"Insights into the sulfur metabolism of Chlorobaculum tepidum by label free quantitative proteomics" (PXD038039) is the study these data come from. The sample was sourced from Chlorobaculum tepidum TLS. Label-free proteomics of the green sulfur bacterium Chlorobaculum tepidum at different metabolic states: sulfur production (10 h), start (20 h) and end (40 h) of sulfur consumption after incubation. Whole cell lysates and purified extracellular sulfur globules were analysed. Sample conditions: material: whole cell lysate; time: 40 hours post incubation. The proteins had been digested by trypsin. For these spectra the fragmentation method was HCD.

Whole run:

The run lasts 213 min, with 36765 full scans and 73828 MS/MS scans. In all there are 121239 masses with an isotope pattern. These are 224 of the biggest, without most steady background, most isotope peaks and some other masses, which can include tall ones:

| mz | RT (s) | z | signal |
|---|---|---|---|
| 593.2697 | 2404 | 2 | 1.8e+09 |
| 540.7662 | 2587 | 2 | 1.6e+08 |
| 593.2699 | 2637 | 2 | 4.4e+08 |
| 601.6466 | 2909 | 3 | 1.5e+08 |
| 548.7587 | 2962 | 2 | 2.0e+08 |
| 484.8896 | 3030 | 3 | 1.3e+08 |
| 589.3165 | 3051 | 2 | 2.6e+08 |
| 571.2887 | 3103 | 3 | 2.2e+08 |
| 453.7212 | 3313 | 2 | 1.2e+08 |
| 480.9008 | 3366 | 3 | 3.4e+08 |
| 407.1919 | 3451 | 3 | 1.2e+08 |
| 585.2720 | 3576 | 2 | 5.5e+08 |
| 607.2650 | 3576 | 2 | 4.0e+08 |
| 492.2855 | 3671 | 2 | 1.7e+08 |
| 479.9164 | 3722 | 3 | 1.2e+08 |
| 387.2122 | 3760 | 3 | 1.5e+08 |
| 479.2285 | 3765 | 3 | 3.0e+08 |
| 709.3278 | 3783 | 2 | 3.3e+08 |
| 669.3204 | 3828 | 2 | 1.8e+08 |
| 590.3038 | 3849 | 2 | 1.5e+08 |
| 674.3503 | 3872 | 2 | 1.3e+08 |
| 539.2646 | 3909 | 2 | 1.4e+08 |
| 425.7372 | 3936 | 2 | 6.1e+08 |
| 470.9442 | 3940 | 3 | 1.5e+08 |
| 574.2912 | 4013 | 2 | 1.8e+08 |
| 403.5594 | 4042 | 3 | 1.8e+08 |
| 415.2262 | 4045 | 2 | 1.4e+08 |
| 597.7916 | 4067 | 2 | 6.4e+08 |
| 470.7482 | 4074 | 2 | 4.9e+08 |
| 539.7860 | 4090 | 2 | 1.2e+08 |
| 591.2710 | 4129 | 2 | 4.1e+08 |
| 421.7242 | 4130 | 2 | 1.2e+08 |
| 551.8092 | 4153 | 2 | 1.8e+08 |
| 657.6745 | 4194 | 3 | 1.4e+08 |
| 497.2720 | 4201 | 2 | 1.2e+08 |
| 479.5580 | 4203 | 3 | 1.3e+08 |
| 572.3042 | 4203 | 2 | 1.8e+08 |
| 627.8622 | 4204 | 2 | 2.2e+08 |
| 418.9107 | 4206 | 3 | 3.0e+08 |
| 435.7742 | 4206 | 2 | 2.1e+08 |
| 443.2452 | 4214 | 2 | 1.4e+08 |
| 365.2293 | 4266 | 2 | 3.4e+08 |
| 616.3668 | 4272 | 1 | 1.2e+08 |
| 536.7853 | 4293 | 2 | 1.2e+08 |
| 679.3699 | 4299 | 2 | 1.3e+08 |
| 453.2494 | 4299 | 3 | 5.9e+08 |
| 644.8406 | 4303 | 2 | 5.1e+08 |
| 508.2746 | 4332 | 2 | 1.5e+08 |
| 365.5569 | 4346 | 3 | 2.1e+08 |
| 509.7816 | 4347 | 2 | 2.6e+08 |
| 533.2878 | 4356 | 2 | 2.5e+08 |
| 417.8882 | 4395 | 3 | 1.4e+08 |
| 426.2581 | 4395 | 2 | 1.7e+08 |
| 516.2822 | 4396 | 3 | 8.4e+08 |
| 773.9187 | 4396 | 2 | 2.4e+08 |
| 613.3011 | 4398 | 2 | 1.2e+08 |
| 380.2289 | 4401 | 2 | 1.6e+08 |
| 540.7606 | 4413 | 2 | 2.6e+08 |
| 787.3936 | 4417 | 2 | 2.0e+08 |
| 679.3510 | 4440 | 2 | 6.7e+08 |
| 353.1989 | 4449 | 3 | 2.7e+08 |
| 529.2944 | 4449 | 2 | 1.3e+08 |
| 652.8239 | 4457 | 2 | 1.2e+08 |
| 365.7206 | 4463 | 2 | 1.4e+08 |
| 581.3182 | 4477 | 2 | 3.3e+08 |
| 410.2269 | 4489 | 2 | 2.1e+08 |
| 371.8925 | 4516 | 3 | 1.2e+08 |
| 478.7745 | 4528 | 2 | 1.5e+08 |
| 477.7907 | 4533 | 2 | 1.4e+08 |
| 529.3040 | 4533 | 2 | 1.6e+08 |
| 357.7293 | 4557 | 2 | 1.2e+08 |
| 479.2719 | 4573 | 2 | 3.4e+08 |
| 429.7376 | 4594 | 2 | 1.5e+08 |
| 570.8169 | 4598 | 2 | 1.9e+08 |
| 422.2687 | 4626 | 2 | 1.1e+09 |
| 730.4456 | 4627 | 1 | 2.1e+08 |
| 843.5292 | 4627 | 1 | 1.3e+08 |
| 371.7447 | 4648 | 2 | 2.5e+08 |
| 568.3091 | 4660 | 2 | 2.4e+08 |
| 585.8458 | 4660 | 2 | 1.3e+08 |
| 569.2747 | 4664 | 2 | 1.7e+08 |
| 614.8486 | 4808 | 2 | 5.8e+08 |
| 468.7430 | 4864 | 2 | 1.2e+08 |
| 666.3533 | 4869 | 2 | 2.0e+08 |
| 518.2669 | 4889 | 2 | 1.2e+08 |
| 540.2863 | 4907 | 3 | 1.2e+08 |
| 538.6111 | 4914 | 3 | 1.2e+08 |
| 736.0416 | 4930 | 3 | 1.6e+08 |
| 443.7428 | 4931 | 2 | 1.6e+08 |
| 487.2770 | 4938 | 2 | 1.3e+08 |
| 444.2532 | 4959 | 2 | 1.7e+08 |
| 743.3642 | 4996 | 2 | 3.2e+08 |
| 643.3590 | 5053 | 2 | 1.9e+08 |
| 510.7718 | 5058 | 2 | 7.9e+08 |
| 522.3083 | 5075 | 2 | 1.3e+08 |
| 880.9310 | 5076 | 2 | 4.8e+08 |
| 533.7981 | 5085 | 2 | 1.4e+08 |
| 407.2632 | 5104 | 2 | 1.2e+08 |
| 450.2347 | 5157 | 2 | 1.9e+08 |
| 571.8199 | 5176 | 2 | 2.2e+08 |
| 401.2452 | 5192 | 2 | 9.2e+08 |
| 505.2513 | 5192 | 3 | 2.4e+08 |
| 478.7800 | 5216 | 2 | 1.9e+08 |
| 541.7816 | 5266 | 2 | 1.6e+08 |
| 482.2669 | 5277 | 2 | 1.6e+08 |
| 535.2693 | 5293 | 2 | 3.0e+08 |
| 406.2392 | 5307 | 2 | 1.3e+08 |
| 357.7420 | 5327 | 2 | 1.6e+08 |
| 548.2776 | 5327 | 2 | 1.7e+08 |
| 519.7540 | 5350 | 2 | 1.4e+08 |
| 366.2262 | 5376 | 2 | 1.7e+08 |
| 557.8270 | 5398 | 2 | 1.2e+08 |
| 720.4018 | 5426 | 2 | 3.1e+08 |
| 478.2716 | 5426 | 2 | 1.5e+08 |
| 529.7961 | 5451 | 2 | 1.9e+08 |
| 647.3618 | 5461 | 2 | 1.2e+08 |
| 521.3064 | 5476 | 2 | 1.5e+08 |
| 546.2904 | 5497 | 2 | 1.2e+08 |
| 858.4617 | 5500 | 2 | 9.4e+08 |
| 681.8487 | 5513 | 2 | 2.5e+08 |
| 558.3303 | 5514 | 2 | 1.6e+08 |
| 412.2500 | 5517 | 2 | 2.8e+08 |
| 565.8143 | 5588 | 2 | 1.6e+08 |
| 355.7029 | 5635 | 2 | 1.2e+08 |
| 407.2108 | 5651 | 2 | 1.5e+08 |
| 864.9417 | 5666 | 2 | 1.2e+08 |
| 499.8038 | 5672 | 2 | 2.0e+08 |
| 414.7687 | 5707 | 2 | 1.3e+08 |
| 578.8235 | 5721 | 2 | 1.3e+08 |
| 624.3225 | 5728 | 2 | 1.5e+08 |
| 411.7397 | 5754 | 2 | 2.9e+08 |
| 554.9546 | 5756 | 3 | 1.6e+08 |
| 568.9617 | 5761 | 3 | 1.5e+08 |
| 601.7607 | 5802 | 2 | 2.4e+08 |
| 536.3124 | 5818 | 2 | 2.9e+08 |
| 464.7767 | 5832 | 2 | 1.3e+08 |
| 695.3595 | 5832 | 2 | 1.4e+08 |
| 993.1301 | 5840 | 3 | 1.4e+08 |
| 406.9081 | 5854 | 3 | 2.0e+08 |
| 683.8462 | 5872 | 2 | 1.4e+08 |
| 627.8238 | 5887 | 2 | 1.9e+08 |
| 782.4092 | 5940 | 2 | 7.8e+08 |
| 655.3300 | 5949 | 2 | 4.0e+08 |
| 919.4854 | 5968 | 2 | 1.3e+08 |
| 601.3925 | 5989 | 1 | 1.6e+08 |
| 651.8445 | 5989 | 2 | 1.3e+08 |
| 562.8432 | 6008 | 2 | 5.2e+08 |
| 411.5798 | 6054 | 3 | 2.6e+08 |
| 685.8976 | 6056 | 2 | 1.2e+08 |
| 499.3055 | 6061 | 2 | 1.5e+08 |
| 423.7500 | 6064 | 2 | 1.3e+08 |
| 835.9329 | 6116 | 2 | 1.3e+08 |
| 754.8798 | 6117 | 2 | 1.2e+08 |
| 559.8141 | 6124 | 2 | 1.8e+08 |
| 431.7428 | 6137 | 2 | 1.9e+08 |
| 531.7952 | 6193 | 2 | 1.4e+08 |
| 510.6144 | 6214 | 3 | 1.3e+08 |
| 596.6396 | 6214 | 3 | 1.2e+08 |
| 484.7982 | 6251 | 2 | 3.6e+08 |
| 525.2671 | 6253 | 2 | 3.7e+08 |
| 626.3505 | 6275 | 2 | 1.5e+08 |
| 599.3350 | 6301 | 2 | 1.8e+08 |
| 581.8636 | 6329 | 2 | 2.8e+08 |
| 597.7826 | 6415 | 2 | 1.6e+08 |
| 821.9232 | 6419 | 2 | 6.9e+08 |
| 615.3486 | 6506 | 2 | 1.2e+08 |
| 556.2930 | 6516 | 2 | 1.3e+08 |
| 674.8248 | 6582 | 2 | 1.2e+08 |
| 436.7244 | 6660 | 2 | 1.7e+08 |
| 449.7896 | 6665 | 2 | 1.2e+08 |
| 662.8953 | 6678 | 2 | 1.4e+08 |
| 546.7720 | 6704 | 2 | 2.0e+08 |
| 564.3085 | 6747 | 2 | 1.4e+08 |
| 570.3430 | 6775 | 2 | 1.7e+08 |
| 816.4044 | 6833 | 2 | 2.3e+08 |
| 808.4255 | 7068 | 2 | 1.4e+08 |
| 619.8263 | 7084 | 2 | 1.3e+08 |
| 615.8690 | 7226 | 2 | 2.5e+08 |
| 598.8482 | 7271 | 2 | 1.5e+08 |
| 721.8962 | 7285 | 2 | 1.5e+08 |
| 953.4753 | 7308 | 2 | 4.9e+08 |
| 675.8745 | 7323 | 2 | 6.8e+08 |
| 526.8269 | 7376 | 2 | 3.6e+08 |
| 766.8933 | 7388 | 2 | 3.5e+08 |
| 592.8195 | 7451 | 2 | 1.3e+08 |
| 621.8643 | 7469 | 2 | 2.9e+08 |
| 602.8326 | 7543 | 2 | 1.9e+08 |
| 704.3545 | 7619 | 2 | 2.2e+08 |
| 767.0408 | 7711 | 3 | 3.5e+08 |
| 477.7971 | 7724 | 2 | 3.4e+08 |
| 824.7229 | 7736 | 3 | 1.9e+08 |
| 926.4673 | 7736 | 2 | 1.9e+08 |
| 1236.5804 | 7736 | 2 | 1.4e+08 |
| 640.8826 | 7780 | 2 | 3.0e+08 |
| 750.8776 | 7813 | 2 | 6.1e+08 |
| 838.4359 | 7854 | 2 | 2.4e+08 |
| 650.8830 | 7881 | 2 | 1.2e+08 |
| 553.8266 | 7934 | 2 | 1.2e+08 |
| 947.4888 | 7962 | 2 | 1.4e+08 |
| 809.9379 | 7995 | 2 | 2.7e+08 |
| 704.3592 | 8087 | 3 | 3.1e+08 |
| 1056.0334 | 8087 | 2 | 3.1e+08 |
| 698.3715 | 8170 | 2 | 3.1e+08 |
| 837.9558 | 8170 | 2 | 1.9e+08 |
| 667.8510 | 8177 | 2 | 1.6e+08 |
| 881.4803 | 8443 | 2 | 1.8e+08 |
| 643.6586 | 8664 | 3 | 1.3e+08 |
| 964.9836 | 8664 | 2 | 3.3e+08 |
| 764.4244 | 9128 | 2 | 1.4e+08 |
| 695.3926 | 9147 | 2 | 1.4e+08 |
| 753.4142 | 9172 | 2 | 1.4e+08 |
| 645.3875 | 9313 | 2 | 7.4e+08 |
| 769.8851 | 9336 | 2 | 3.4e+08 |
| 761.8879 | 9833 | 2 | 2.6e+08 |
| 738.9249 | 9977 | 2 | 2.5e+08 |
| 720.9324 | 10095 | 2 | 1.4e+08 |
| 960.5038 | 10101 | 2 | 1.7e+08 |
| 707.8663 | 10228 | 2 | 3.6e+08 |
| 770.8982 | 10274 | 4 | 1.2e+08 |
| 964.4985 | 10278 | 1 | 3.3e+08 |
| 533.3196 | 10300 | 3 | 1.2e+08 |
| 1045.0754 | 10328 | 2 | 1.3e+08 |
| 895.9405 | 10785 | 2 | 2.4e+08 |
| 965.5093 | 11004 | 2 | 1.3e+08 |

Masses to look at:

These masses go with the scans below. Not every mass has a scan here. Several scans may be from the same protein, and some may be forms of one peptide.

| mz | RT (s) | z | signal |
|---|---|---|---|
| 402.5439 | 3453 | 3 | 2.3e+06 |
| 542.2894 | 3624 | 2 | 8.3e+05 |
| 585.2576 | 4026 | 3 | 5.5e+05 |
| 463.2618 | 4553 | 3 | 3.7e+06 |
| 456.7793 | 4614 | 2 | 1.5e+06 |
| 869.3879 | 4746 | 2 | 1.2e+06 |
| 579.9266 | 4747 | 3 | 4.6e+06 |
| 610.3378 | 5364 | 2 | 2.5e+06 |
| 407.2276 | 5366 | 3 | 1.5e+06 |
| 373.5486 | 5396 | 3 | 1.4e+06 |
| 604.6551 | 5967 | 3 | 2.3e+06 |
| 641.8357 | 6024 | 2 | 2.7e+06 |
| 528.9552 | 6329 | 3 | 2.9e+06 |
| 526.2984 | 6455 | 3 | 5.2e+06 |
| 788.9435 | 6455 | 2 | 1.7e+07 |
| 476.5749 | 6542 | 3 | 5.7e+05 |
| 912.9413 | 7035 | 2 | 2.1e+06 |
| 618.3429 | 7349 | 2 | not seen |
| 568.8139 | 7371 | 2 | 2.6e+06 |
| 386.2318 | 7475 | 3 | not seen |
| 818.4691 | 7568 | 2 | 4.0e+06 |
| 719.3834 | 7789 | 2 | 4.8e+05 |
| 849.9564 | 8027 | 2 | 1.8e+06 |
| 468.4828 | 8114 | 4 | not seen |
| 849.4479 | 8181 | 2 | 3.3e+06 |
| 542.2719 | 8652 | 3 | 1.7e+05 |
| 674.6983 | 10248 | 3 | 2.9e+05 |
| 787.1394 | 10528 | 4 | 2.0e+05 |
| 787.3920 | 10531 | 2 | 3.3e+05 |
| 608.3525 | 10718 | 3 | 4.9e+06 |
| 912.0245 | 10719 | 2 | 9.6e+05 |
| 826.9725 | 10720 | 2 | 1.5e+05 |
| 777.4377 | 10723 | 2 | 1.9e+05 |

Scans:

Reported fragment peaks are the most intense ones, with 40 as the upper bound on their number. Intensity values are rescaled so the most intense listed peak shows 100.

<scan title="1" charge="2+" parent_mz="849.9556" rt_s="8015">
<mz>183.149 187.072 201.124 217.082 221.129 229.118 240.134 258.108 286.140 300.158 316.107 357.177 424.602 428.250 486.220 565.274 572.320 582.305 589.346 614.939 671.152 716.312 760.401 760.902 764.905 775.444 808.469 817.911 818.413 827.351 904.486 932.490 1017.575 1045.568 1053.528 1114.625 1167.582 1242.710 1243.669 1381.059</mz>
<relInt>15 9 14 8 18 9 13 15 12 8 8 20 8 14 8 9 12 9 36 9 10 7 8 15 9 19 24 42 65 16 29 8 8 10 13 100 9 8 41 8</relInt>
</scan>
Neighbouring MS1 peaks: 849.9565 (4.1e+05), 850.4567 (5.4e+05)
Annotated peaks: 1114.625 (y10), 1243.669 (y11), 589.346 (y5), 904.486 (y8), 357.177 (b4), 775.444 (y7), 258.108 (int AEG), 286.140 (int EGV), 572.320 (y5-17), 764.905 (y14^2), 1017.575 (y9), 300.158 (b3)
Best candidate: VAEGVEPIESVPAFVR [99%]

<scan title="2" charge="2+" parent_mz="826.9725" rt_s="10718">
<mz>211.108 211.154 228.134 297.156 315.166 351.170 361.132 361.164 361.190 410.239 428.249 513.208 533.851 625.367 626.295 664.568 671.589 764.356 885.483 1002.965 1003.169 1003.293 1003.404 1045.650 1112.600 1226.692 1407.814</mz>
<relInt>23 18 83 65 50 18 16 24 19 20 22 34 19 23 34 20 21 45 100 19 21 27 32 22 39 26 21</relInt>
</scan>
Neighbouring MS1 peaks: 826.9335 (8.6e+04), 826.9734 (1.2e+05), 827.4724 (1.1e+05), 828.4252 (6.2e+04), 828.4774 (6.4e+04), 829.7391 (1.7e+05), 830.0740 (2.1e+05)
Annotated peaks: 885.483 (y7), 228.134 (b2), 297.156 (b3-18), 315.166 (b3), 1112.600 (y9), 513.208 (int PYDH), 626.295 (int PYDHI), 211.108 (b2-17), 625.367 (y5), 428.249 (b4), 410.239 (b4-18)
Best candidate: VQSIINLPYDHILK [90%]

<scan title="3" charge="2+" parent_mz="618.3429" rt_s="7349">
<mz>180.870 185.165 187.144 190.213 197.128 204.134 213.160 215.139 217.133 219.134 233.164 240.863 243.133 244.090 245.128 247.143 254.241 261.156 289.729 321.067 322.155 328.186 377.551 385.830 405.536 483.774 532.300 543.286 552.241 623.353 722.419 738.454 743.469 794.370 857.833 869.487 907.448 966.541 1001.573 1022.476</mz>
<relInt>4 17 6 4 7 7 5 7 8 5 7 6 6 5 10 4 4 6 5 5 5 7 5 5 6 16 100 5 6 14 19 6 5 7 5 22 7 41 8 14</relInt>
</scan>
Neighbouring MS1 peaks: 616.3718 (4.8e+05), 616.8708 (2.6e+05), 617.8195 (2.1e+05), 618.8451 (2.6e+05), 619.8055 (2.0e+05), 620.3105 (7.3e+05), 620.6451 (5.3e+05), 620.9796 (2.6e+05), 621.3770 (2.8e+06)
Annotated peaks: 532.300 (y9^2), 966.541 (y8), 869.487 (y7), 722.419 (y6), 483.774 (y8^2), 623.353 (y5), 245.128 (int PF), 217.133 (int PF-28), 197.128 (int TI-18), 215.139 (int TI), 187.144 (int TI-28), 247.143 (int FV)
Best candidate: TAPPFVTIAYR [99%]

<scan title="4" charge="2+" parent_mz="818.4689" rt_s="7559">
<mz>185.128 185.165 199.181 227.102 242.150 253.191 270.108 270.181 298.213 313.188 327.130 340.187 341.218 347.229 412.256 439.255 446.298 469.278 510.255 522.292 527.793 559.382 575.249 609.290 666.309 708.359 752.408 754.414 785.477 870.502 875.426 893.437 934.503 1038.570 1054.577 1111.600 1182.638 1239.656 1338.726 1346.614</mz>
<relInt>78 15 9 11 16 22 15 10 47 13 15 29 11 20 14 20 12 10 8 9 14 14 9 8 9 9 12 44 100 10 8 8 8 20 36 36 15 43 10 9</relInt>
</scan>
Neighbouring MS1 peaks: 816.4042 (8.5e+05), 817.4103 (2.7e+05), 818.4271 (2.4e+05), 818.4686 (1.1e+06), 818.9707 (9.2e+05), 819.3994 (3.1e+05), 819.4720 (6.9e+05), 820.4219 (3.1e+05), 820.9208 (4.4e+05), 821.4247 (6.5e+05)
Annotated peaks: 785.477 (y7), 185.128 (b2), 298.213 (b3), 1239.656 (y13), 1111.600 (y11), 1054.577 (y10), 340.187 (int PEL), 439.255 (int PELV), 347.229 (y3), 270.108 (int PGD), 1182.638 (y12), 327.130 (int GPGD), 559.382 (y5), 527.793 (y10^2), 446.298 (y4), 341.218 (int AIVG), 227.102 (int PE), 1338.726 (y14), 270.181 (int IVG), 609.290 (int PGDPEL)
Best candidate: IAIVGAGPGDPELVTVK [99%]

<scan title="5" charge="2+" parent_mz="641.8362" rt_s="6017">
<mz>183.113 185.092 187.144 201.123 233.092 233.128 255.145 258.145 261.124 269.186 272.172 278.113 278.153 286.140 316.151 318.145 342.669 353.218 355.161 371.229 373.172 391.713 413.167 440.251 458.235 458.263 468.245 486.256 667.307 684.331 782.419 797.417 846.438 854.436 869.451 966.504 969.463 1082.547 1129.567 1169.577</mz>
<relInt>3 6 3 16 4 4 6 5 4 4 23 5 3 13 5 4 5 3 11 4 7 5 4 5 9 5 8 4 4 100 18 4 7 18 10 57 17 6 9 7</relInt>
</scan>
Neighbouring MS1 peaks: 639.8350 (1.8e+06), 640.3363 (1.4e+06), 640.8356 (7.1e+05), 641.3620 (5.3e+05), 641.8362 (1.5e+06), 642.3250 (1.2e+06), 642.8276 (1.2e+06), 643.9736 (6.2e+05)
Annotated peaks: 684.331 (y6), 272.172 (y2), 854.436 (y8), 969.463 (y9), 201.123 (b2), 286.140 (int LDG), 458.235 (y4), 468.245 (b5-18), 1169.577 (y11), 373.172 (int SLDG), 1082.547 (y10), 255.145 (y2-17), 458.263 (a5), 342.669 (y6^2), 316.151 (int SLD), 667.307 (y6-17), 486.256 (b5), 413.167 (int PEGE), 797.417 (y7), 183.113 (b2-18)
Best candidate: ISLDGIPEGEPR [99%]
Likely also present: GPYPSPYYLAR/2 at m/z 642.32, with 318.145 (b3), 782.419 (y6), 869.451 (y7), 966.504 (y8), 1129.567 (y9)

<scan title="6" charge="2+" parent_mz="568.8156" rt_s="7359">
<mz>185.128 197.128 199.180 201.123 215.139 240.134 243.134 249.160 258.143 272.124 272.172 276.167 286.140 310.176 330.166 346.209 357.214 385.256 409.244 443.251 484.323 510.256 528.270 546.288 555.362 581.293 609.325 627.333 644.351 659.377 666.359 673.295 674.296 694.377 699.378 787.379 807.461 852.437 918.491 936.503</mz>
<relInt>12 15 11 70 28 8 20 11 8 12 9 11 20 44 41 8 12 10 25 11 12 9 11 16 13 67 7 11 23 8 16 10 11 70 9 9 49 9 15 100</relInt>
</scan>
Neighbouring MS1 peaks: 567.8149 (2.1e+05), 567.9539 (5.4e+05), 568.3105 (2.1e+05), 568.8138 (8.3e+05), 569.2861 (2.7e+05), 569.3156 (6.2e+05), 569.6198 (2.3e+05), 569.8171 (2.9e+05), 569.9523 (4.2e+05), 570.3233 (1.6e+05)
Annotated peaks: 936.503 (y8), 201.123 (b2), 694.377 (y6), 581.293 (y5), 807.461 (y7), 310.176 (y2), 330.166 (b3), 215.139 (int IE-28), 409.244 (y3), 243.134 (int IE), 286.140 (int LGD), 918.491 (y8-18), 272.124 (int GDV), 443.251 (b4)
Best candidate: SIELLGDVYK [99%]

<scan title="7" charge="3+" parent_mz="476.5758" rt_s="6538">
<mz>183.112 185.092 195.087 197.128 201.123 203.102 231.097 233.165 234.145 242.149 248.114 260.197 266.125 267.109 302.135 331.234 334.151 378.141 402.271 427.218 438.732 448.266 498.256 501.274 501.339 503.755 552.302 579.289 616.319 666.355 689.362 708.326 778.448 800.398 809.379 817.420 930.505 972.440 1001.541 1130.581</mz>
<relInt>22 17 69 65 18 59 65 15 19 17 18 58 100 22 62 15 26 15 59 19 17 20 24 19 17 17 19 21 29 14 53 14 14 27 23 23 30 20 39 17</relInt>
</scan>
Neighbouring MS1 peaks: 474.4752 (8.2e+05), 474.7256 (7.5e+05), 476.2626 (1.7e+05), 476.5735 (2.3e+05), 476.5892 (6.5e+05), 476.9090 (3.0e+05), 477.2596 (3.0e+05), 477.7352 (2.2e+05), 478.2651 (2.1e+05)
Annotated peaks: 402.271 (y4), 260.197 (y2), 501.339 (y5), 331.234 (y3), 778.448 (y7)
Best candidate: DGSDFKNYVAALK [90%]

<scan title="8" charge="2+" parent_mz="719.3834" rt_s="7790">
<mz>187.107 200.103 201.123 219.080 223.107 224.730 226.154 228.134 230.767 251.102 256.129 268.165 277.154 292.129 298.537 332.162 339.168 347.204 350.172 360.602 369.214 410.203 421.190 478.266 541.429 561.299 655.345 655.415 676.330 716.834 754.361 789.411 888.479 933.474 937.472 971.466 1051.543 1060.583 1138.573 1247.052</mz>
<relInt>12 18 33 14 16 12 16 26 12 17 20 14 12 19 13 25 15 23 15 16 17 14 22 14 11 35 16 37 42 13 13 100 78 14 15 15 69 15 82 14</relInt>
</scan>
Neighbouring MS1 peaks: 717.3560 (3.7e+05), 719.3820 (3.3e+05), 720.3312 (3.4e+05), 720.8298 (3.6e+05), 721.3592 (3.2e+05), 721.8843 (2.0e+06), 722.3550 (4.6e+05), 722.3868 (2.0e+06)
Annotated peaks: 789.411 (y7), 1138.573 (y10), 888.479 (y8), 1051.543 (y9), 676.330 (y6), 561.299 (y5), 201.123 (b2), 332.162 (int VSY-18), 347.204 (y3), 251.102 (int SY), 369.214 (b4-18), 223.107 (int SY-28), 350.172 (int VSY), 187.107 (int SV)
Best candidate: LSVSYVLDVDATR [99%]

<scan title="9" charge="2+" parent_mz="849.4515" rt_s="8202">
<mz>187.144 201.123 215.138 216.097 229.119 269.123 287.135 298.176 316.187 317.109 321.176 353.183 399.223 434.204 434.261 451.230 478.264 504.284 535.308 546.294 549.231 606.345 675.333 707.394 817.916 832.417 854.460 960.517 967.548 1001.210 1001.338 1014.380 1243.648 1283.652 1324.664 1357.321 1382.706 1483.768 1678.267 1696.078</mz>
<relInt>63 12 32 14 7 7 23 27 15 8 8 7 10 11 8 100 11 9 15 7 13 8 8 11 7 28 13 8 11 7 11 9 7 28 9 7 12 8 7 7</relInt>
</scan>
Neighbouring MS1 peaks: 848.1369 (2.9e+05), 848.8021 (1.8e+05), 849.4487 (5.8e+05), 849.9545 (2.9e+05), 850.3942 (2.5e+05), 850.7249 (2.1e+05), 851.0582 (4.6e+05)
Annotated peaks: 187.144 (a2), 215.138 (b2), 1283.652 (y12), 298.176 (b3-18), 535.308 (y5), 316.187 (b3), 854.460 (y8), 1382.706 (y13), 201.123 (int TV), 967.548 (y9), 707.394 (y7), 434.261 (y4), 1483.768 (y14), 321.176 (y3), 606.345 (y6), 317.109 (int SND), 229.119 (int DL)
Best candidate: TITVSNDLFTATLSSK [99%]

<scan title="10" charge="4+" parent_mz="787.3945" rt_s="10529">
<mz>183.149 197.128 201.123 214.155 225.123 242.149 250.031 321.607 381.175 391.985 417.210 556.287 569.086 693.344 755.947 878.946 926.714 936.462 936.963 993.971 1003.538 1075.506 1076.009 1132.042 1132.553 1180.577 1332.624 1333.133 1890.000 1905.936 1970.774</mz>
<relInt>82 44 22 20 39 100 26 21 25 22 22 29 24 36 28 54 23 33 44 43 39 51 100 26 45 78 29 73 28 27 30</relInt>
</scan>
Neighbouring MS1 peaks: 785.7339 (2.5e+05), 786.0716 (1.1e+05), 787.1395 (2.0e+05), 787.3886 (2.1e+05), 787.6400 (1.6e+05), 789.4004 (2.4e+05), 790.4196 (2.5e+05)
Annotated peaks: 1076.009 (y16^2 M+1), 242.149 (b2), 1180.577 (y18^2), 878.946 (y13^2), 1075.506 (y16^2), 1132.553 (y17^2 M+1), 936.963 (y14^2 M+1), 993.971 (y15^2), 225.123 (b2-17), 693.344 (y5), 936.462 (y14^2), 556.287 (y4), 1132.042 (y17^2), 201.123 (int LS), 214.155 (a2)
Best candidate: LQQLSSEPLYDDFNRFLEKEHFSFR as its M+1 isotope [90%]

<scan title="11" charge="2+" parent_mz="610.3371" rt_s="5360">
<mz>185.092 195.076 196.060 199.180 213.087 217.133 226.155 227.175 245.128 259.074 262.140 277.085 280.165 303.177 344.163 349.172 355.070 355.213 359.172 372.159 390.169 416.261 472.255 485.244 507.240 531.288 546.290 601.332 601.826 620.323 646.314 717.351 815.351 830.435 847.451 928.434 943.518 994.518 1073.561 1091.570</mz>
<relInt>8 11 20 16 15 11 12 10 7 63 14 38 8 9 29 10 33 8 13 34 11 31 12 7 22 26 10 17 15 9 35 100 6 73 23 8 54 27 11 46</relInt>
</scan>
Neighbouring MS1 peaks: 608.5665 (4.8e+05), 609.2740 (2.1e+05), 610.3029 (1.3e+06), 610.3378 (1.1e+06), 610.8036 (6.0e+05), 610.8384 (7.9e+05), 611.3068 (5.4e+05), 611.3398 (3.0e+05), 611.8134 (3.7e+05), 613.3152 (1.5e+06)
Annotated peaks: 1091.570 (y10), 994.518 (y9), 847.451 (y8), 507.240 (y5), 601.332 (precursor-18^2), 601.826 (precursor-17^2), 262.140 (y2), 359.172 (int PFN), 226.155 (b2), 472.255 (int PFNL), 1073.561 (b10), 546.290 (y10^2), 349.172 (y3), 620.323 (y6), 355.213 (b3-18)
Best candidate: KPFNLISASDK [99%]
Likely also present: EM(ox)ILADDIAGR/2 at m/z 610.30, with 277.085 (b2), 303.177 (y3), 390.169 (b3), 416.261 (y4), 531.288 (y5), 646.314 (y6), 717.351 (y7), 830.435 (y8), 943.518 (y9)

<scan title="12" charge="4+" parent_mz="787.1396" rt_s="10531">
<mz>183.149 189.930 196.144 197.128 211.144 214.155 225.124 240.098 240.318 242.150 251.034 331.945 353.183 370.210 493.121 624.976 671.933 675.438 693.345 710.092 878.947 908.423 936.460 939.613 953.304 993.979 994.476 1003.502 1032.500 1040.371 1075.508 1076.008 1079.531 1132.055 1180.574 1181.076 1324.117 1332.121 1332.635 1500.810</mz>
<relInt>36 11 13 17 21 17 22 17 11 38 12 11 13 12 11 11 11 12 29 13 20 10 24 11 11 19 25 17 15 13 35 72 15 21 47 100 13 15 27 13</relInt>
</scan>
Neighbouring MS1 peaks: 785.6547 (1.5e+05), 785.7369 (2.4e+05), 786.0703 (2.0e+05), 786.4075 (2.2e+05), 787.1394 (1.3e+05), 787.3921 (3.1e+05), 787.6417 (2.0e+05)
Annotated peaks: 1181.076 (y18^2 M+1), 1076.008 (y16^2 M+1), 1180.574 (y18^2), 242.150 (b2), 1075.508 (y16^2), 693.345 (y5), 1332.635 (y21^2 M+1), 994.476 (y15^2 M+1), 936.460 (y14^2), 225.124 (b2-17), 1132.055 (y17^2), 878.947 (y13^2), 993.979 (y15^2), 214.155 (a2), 1332.121 (y21^2), 1079.531 (y8), 353.183 (b3-17), 370.210 (b3)
Best candidate: LQQLSSEPLYDDFNRFLEKEHFSFR [90%]

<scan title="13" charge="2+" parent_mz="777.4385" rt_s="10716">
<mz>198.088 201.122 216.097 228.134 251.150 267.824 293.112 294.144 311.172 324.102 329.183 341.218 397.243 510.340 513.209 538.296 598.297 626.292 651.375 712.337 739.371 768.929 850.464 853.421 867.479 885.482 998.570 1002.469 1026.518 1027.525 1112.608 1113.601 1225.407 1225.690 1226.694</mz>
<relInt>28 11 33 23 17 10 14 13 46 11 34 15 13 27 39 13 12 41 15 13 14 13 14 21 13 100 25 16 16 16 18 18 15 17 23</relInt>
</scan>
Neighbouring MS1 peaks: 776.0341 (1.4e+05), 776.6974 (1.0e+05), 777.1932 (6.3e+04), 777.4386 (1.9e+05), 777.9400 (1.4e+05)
Compared with scan 2, this peptide measures about 99.07 Da lighter. Shared peaks include scan 2's y7 and y9. Shifted by that mass: that scan's b3 to 216.097 (b2 here), b4 to 329.183 (b3 here).
Annotated peaks: 885.482 (y7), 311.172 (b3-18), 626.292 (int PYDHI), 513.209 (int PYDH), 329.183 (b3), 216.097 (b2), 198.088 (b2-18), 510.340 (y4), 998.570 (y8), 228.134 (int IN), 1226.694 (y10 M+1), 1112.608 (y9), 1225.690 (y10), 251.150 (int HI), 1027.525 (b9-18 M+1), 1026.518 (b9-18), 651.375 (b6-18), 341.218 (int IIN), 768.929 (precursor-17^2), 867.479 (y7-18), 538.296 (b5-18), 201.122 (int SI)
Best candidate: QSIINLPYDHILK [99%]

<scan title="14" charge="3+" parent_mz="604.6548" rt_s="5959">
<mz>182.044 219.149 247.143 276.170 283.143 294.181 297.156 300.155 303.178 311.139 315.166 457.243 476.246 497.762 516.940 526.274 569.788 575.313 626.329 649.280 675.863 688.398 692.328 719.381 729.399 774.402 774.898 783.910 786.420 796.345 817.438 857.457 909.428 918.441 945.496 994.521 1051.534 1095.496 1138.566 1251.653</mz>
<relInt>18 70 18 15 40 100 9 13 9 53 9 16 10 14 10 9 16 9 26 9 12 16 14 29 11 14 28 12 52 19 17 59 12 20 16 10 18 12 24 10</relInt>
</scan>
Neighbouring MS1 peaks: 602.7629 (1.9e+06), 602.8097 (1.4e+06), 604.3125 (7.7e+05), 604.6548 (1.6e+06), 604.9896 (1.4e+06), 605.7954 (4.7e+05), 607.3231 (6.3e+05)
Annotated peaks: 219.149 (a2), 857.457 (y10), 786.420 (y9), 719.381 (y16^2), 774.898 (y17-17^2), 626.329 (y14^2), 1138.566 (y13), 247.143 (b2), 1051.534 (y12), 569.788 (y13^2), 497.762 (y11^2), 774.402 (y17-18^2), 675.863 (y15^2), 729.399 (y8), 994.521 (y11), 1251.653 (y14), 526.274 (y12^2), 315.166 (int VQS), 303.178 (y3), 297.156 (int VQS-18)
Best candidate: FVQSVLSGHAGGANALAGR [99%]

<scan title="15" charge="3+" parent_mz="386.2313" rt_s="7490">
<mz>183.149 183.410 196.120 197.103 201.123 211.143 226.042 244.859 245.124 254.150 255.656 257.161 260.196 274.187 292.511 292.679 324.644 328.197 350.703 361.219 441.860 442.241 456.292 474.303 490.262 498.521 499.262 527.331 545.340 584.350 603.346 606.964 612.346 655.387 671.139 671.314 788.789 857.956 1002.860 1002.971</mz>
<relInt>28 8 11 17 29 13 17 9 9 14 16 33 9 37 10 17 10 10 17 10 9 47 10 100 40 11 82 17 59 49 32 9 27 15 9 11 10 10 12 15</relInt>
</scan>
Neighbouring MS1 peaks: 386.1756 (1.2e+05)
Annotated peaks: 474.303 (y4), 499.262 (b5), 545.340 (y5), 584.350 (a6), 442.241 (b4), 274.187 (y2), 257.161 (y2-17), 201.123 (int SL), 612.346 (b6), 527.331 (y5-18), 197.103 (b2-17), 196.120 (b2-18), 456.292 (y4-18)
Best candidate: GRLDGLASLVR [99%]

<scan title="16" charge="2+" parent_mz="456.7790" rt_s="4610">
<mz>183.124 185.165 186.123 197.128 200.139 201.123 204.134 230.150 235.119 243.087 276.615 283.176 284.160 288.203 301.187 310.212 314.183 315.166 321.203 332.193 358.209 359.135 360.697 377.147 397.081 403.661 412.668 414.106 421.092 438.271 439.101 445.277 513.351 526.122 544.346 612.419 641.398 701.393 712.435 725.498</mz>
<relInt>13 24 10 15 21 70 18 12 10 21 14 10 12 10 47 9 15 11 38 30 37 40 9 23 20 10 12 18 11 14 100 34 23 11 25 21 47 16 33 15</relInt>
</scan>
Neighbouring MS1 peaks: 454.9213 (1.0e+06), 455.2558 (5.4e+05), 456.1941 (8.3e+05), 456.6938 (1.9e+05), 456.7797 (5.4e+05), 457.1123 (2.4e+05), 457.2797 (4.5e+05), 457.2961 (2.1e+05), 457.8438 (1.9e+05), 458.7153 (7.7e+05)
Annotated peaks: 201.123 (b2), 641.398 (y6), 321.203 (y6^2), 445.277 (y4), 712.435 (y7), 332.193 (y3), 544.346 (y5), 204.134 (y2), 314.183 (y3-18), 438.271 (int PVLQ), 315.166 (y3-17), 186.123 (y2-18), 310.212 (int PVL)
Best candidate: SIAPVLQGK [99%]

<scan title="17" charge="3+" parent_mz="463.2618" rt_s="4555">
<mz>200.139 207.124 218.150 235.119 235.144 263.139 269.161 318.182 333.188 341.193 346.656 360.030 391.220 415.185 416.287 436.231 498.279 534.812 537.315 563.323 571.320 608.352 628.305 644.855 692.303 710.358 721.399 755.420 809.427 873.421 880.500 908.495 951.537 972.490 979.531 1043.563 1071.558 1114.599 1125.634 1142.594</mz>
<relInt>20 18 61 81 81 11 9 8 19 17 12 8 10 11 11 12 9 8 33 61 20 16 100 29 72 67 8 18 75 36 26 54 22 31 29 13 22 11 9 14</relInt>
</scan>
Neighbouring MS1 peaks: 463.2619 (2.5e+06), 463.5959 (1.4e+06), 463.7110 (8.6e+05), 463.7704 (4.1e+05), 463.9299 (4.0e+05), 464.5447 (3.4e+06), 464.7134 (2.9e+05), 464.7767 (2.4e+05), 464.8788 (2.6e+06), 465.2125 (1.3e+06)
Annotated peaks: 235.144 (a2), 218.150 (y2), 563.323 (y12^2), 972.490 (b10), 644.855 (y13^2), 1071.558 (b11), 200.139 (y2-18), 1043.563 (a11), 263.139 (b2), 416.287 (y4), 1125.634 (y12), 534.812 (y11^2)
Best candidate: VYGGGGIRPDVVAK [90%]

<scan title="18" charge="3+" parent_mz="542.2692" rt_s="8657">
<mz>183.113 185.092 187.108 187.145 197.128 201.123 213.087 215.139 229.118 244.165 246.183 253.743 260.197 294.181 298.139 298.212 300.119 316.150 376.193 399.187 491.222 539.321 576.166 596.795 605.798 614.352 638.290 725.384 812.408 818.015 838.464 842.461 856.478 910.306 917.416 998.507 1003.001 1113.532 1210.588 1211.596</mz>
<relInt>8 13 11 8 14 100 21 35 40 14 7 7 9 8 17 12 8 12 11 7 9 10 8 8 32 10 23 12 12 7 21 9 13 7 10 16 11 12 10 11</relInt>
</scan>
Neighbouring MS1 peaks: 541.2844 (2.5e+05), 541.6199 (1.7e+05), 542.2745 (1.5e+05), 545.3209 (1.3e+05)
Annotated peaks: 201.123 (a2), 229.118 (b2), 605.798 (y10^2), 213.087 (int PD), 298.139 (b3-18), 998.507 (y8), 197.128 (int VP), 185.092 (int PD-28), 316.150 (b3), 812.408 (y6), 187.108 (int SV), 1211.596 (y10 M+1), 1210.588 (y10), 294.181 (y2), 300.119 (int PDS), 596.795 (y10-18^2), 183.113 (y3^2), 399.187 (int SVPD)
Best candidate: DLSVPDSVYHFAFK [99%]

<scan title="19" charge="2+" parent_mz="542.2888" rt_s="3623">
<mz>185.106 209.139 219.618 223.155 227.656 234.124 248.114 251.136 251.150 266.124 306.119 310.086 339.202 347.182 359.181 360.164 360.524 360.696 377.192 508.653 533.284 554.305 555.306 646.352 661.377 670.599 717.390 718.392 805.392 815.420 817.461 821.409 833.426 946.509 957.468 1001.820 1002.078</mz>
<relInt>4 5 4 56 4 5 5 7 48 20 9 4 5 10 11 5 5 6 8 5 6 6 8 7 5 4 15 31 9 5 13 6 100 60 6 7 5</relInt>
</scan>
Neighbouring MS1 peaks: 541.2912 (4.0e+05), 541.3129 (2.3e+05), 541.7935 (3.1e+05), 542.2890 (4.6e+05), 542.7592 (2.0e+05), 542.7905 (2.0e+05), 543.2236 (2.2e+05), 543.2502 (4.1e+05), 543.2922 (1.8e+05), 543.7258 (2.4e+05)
Annotated peaks: 833.426 (y7), 946.509 (y8), 223.155 (a2), 251.150 (b2), 718.392 (y6), 533.284 (precursor-18^2), 815.420 (y7-18), 661.377 (y5)
Best candidate: HLDGNRKPF [99%]

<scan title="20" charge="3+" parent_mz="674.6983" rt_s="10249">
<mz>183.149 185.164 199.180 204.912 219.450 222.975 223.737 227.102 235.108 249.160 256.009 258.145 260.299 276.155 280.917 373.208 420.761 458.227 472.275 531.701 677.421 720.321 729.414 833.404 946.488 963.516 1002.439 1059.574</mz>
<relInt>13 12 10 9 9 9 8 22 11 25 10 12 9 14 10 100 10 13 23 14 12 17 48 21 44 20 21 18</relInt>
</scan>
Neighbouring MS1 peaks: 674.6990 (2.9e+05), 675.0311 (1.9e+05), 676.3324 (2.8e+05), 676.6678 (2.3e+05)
Annotated peaks: 373.208 (y3), 729.414 (y7), 946.488 (b8), 249.160 (a2), 472.275 (y4), 227.102 (int PE), 833.404 (b7), 963.516 (y9), 1059.574 (b9), 720.321 (b6), 276.155 (y2), 258.145 (y2-18), 235.108 (int YA)
Best candidate: YLEQADLILYAGSLVPEK [90%]

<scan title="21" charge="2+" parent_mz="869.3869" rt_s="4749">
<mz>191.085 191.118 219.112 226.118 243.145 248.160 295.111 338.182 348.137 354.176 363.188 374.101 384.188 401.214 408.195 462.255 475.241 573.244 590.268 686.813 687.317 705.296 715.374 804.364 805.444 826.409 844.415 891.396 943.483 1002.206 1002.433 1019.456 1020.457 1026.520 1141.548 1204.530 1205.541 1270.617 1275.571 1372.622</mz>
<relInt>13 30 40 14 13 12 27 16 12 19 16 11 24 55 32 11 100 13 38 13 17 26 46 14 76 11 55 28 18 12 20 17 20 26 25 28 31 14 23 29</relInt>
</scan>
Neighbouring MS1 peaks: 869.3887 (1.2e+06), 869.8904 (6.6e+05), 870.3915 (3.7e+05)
Annotated peaks: 475.241 (y3), 590.268 (y4), 1372.622 (y12), 1204.530 (y10), 891.396 (y7), 705.296 (y5), 1275.571 (y11), 1020.457 (y8 M+1), 1002.433 (y8-17), 354.176 (int PAGQ), 687.317 (y12^2 M+1), 1019.456 (y8), 338.182 (y2), 804.364 (y6), 226.118 (int PAG), 686.813 (y12^2), 191.085 (a2), 573.244 (b6-18), 348.137 (b3-18)
Best candidate: MSFPAGQQSVDDHYR [99%]
Likely also present: FAADQDM(ox)VEGSGLPER/2 at m/z 869.39, with 219.112 (b2), 401.214 (y3), 715.374 (y7), 844.415 (y8), 943.483 (y9), 1205.541 (y11)

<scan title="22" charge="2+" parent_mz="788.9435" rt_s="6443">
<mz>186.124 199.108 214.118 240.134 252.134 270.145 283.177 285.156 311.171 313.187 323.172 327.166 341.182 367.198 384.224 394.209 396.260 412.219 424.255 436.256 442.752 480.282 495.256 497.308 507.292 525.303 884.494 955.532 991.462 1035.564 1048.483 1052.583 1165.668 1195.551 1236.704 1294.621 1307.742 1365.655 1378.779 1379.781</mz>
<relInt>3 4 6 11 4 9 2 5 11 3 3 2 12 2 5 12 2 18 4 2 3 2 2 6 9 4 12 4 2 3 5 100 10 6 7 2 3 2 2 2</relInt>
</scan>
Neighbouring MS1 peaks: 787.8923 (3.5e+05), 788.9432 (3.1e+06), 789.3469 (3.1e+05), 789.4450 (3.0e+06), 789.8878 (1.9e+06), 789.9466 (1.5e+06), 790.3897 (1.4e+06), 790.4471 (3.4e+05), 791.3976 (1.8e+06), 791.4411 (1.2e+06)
Annotated peaks: 1052.583 (y12), 412.219 (b5), 884.494 (y10), 341.182 (b4), 394.209 (b5-18), 311.171 (int PAAA), 240.134 (int PAA), 1165.668 (y13), 270.145 (b3), 507.292 (b6-18), 1236.704 (y14), 497.308 (a6), 424.255 (int PAAAL), 525.303 (b6), 199.108 (b2), 955.532 (y11), 252.134 (b3-18), 323.172 (b4-18), 1307.742 (y15), 442.752 (y10^2), 1035.564 (y12-17), 313.187 (a4), 1379.781 (y16 M+1), 327.166 (int APSA), 1378.779 (y16), 495.256 (int PAPSAA)
Best candidate: TPAAALPAPSAAVAAAAR [90%]
Likely also present: NVAVFGGGNTAMDAVR/2 at m/z 789.89, with 214.118 (b2), 285.156 (b3), 384.224 (b4), 991.462 (y10), 1048.483 (y11), 1195.551 (y12), 1294.621 (y13), 1365.655 (y14)

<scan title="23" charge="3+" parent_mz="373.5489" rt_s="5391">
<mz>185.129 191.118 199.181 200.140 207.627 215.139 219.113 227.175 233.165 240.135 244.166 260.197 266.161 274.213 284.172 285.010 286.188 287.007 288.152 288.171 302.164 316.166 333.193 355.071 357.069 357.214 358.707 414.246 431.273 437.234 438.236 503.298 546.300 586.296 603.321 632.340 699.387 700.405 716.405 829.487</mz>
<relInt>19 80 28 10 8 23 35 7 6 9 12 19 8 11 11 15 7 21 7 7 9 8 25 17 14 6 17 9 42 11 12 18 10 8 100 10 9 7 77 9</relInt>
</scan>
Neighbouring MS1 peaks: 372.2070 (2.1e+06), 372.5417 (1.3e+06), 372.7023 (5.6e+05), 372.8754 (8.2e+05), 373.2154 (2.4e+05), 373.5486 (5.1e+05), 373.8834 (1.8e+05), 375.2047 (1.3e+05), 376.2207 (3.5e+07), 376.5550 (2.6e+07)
Annotated peaks: 603.321 (y5), 191.118 (a2), 716.405 (y6), 431.273 (y3), 219.113 (b2), 199.181 (int LL-28), 185.129 (int AL), 358.707 (y6^2), 546.300 (y4), 302.164 (y5^2), 414.246 (y3-17), 829.487 (y7), 586.296 (y5-17), 207.627 (y3-17^2), 227.175 (int LL), 286.188 (y2-17)
Best candidate: AFALLGDQKR [99%]

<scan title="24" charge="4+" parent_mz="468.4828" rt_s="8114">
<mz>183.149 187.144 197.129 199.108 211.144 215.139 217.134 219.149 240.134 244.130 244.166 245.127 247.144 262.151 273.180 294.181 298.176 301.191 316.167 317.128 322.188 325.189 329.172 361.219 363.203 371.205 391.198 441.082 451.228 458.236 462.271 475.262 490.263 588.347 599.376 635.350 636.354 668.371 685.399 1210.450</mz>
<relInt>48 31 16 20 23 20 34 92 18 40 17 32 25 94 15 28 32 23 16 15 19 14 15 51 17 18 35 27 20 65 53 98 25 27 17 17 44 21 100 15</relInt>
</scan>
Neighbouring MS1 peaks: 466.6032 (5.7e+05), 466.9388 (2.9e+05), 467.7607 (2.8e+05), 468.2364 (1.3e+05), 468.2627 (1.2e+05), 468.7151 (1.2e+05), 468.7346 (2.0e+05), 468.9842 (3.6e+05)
Annotated peaks: none
Best candidate: no peptide assigned

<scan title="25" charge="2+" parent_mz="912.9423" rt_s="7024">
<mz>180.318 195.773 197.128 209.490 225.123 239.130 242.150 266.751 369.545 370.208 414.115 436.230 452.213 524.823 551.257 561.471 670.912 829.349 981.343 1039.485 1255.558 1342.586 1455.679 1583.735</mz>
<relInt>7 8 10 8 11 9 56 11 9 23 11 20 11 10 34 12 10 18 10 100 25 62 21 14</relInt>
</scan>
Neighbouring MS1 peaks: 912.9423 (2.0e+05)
Annotated peaks: 1039.485 (y8), 1342.586 (y11), 242.150 (b2), 551.257 (y4), 1255.558 (y10), 370.208 (b3), 1455.679 (y12), 436.230 (y3), 829.349 (y6), 1583.735 (y13), 225.123 (b2-17)
Best candidate: LQQLSSEPLYDDFNR [99%]

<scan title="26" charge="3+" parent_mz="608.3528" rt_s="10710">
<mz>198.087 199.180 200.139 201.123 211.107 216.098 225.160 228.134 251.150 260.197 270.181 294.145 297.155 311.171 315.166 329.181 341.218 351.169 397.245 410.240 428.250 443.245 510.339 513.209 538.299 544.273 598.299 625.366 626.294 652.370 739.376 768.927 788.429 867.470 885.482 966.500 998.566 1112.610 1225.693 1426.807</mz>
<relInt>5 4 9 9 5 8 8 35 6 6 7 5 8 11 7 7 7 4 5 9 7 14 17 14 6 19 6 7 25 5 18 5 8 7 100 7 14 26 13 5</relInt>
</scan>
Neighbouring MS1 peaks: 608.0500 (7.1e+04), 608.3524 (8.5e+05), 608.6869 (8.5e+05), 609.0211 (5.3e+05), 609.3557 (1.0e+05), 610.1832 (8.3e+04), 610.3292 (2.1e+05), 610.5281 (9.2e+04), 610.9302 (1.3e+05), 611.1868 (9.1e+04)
Against scan 2, the neutral mass is about 170.11 Da heavier. Shared peaks include scan 2's y5, y7 and y9.
Annotated peaks: 885.482 (y7), 228.134 (int VQ), 1112.610 (y9), 626.294 (int PYDHI), 739.376 (int PYDHIL), 510.339 (y4), 513.209 (int PYDH), 443.245 (y7^2), 998.566 (y8), 1225.693 (y10), 311.171 (int QSI-18), 200.139 (int VQ-28), 201.123 (int SI), 216.098 (int QS), 297.155 (int VQS-18), 788.429 (y6), 270.181 (b3), 625.366 (y5), 341.218 (int LVQ), 428.250 (int LVQS), 867.470 (y7-18), 329.181 (int QSI), 315.166 (int VQS), 260.197 (y2), 251.150 (int HI), 198.087 (int QS-18), 768.927 (y13-17^2)
Best candidate: GLVQSIINLPYDHILK [99%]

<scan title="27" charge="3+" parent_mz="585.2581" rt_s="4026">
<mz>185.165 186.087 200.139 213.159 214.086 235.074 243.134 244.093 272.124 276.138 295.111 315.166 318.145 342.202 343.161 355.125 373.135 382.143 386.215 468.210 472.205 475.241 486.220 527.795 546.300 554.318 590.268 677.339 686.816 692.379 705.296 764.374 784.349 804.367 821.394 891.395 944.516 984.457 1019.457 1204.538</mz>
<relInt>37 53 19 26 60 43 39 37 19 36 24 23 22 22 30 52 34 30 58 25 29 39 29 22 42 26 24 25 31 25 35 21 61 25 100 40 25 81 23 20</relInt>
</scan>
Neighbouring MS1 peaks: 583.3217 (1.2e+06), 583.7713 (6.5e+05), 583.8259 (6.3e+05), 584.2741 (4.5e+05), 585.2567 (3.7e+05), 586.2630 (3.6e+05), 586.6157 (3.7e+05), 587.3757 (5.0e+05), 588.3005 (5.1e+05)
Relative to scan 21, this peptide measures about 15.99 Da heavier. The peaks in common include that scan's y3, y4, y5, y6, y7, y8, y10 and y12^2.
Annotated peaks: 235.074 (b2), 891.395 (y7), 475.241 (y3), 705.296 (y5), 686.816 (y12^2), 382.143 (b3), 804.367 (y6), 590.268 (y4), 1019.457 (y8), 315.166 (int QSV), 318.145 (b3-64), 1204.538 (y10)
Best candidate: M(ox)SFPAGQQSVDDHYR [99%]
Likely also present: NAYGSMGGGSLR/2 at m/z 585.27, with 186.087 (b2), 546.300 (y6), 677.339 (y7), 764.374 (y8), 821.394 (y9), 984.457 (y10)

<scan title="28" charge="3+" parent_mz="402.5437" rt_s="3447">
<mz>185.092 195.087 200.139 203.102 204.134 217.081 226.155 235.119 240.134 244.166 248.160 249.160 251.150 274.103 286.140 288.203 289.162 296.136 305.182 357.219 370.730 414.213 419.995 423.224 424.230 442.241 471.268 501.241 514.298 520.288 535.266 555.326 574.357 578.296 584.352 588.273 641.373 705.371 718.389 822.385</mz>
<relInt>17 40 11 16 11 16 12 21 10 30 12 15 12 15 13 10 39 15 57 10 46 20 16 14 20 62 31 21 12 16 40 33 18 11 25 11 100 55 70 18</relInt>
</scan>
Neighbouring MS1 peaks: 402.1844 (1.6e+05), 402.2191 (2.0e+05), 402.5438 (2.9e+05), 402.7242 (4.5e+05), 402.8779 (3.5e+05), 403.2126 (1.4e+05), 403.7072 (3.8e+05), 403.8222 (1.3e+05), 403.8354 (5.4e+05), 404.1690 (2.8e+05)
Annotated peaks: 718.389 (y6), 442.241 (y4), 305.182 (y3), 555.326 (y5), 424.230 (y4-18), 414.213 (int YLH), 185.092 (b2-18), 203.102 (b2), 274.103 (int TDG), 296.136 (int HGT), 286.140 (int DGI), 248.160 (y2)
Best candidate: TTDGIYLHGTK [99%]

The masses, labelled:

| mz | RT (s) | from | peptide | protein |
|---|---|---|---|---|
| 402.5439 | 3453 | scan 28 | TTDGIYLHGTK | yidC |
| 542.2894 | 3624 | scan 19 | HLDGNRKPF | yidC |
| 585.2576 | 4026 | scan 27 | M(ox)SFPAGQQSVDDHYR | yidC |
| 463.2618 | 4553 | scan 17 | VYGGGGIRPDVVAK | ctpA-2 |
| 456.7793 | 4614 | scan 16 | SIAPVLQGK | cbiGF |
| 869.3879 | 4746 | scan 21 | MSFPAGQQSVDDHYR | yidC |
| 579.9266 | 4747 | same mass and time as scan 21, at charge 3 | MSFPAGQQSVDDHYR | yidC |
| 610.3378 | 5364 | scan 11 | KPFNLISASDK | yidC |
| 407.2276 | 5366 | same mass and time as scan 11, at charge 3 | KPFNLISASDK | yidC |
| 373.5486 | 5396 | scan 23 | AFALLGDQKR | ctpA-2 |
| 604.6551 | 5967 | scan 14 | FVQSVLSGHAGGANALAGR | cbiGF |
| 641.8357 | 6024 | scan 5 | ISLDGIPEGEPR | cbiGF |
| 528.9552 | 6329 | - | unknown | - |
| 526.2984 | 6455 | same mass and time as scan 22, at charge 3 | TPAAALPAPSAAVAAAAR | yidC |
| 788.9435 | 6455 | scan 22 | TPAAALPAPSAAVAAAAR | yidC |
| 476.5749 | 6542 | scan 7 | DGSDFKNYVAALK | yidC |
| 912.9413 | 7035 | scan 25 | LQQLSSEPLYDDFNR | ctpA-2 |
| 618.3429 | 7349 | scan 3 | TAPPFVTIAYR | cbiGF |
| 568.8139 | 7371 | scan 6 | SIELLGDVYK | ctpA-2 |
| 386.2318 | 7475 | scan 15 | GRLDGLASLVR | cbiGF |
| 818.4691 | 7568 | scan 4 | IAIVGAGPGDPELVTVK | cbiGF |
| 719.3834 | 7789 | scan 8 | LSVSYVLDVDATR | yidC |
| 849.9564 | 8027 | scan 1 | VAEGVEPIESVPAFVR | cbiGF |
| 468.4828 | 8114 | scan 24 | unknown | - |
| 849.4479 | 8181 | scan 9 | TITVSNDLFTATLSSK | yidC |
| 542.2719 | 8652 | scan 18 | DLSVPDSVYHFAFK | yidC |
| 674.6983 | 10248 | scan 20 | YLEQADLILYAGSLVPEK | cbiGF |
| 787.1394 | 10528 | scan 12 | LQQLSSEPLYDDFNRFLEKEHFSFR | ctpA-2 |
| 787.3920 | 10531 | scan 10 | LQQLSSEPLYDDFNRFLEKEHFSFR as its M+1 isotope | ctpA-2 |
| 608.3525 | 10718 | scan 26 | GLVQSIINLPYDHILK | ctpA-2 |
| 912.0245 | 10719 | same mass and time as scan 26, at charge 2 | GLVQSIINLPYDHILK | ctpA-2 |
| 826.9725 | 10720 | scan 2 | VQSIINLPYDHILK | ctpA-2 |
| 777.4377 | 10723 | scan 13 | QSIINLPYDHILK | ctpA-2 |

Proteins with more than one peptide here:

- Scans 1, 3, 4, 5, 14, 15, 16 and 20: 8 peptides of Precorrin-4 C11-methyltransferase/cobalamin biosynthesis protein (cbiGF, Q8KFE2). These scans cover residues 40-55, 76-84, 99-117, 192-202, 346-357, 375-391, 395-412 and 574-584 of its 624 residues.
- Scans 2, 6, 10, 12, 13, 17, 23, 25 and 26: 8 peptides of Carboxyl-terminal protease (ctpA-2, Q8KAA8). These scans cover residues 56-65, 344-359, 407-420, 453-477 and 558-567 of its 574 residues.
- Scans 7, 8, 9, 11, 18, 19, 21, 22, 27 and 28: 9 peptides of Membrane protein insertase YidC (yidC, Q8KGG2). These scans cover residues 44-61, 78-93, 105-121, 160-172, 276-286, 288-315 and 469-482 of its 590 residues.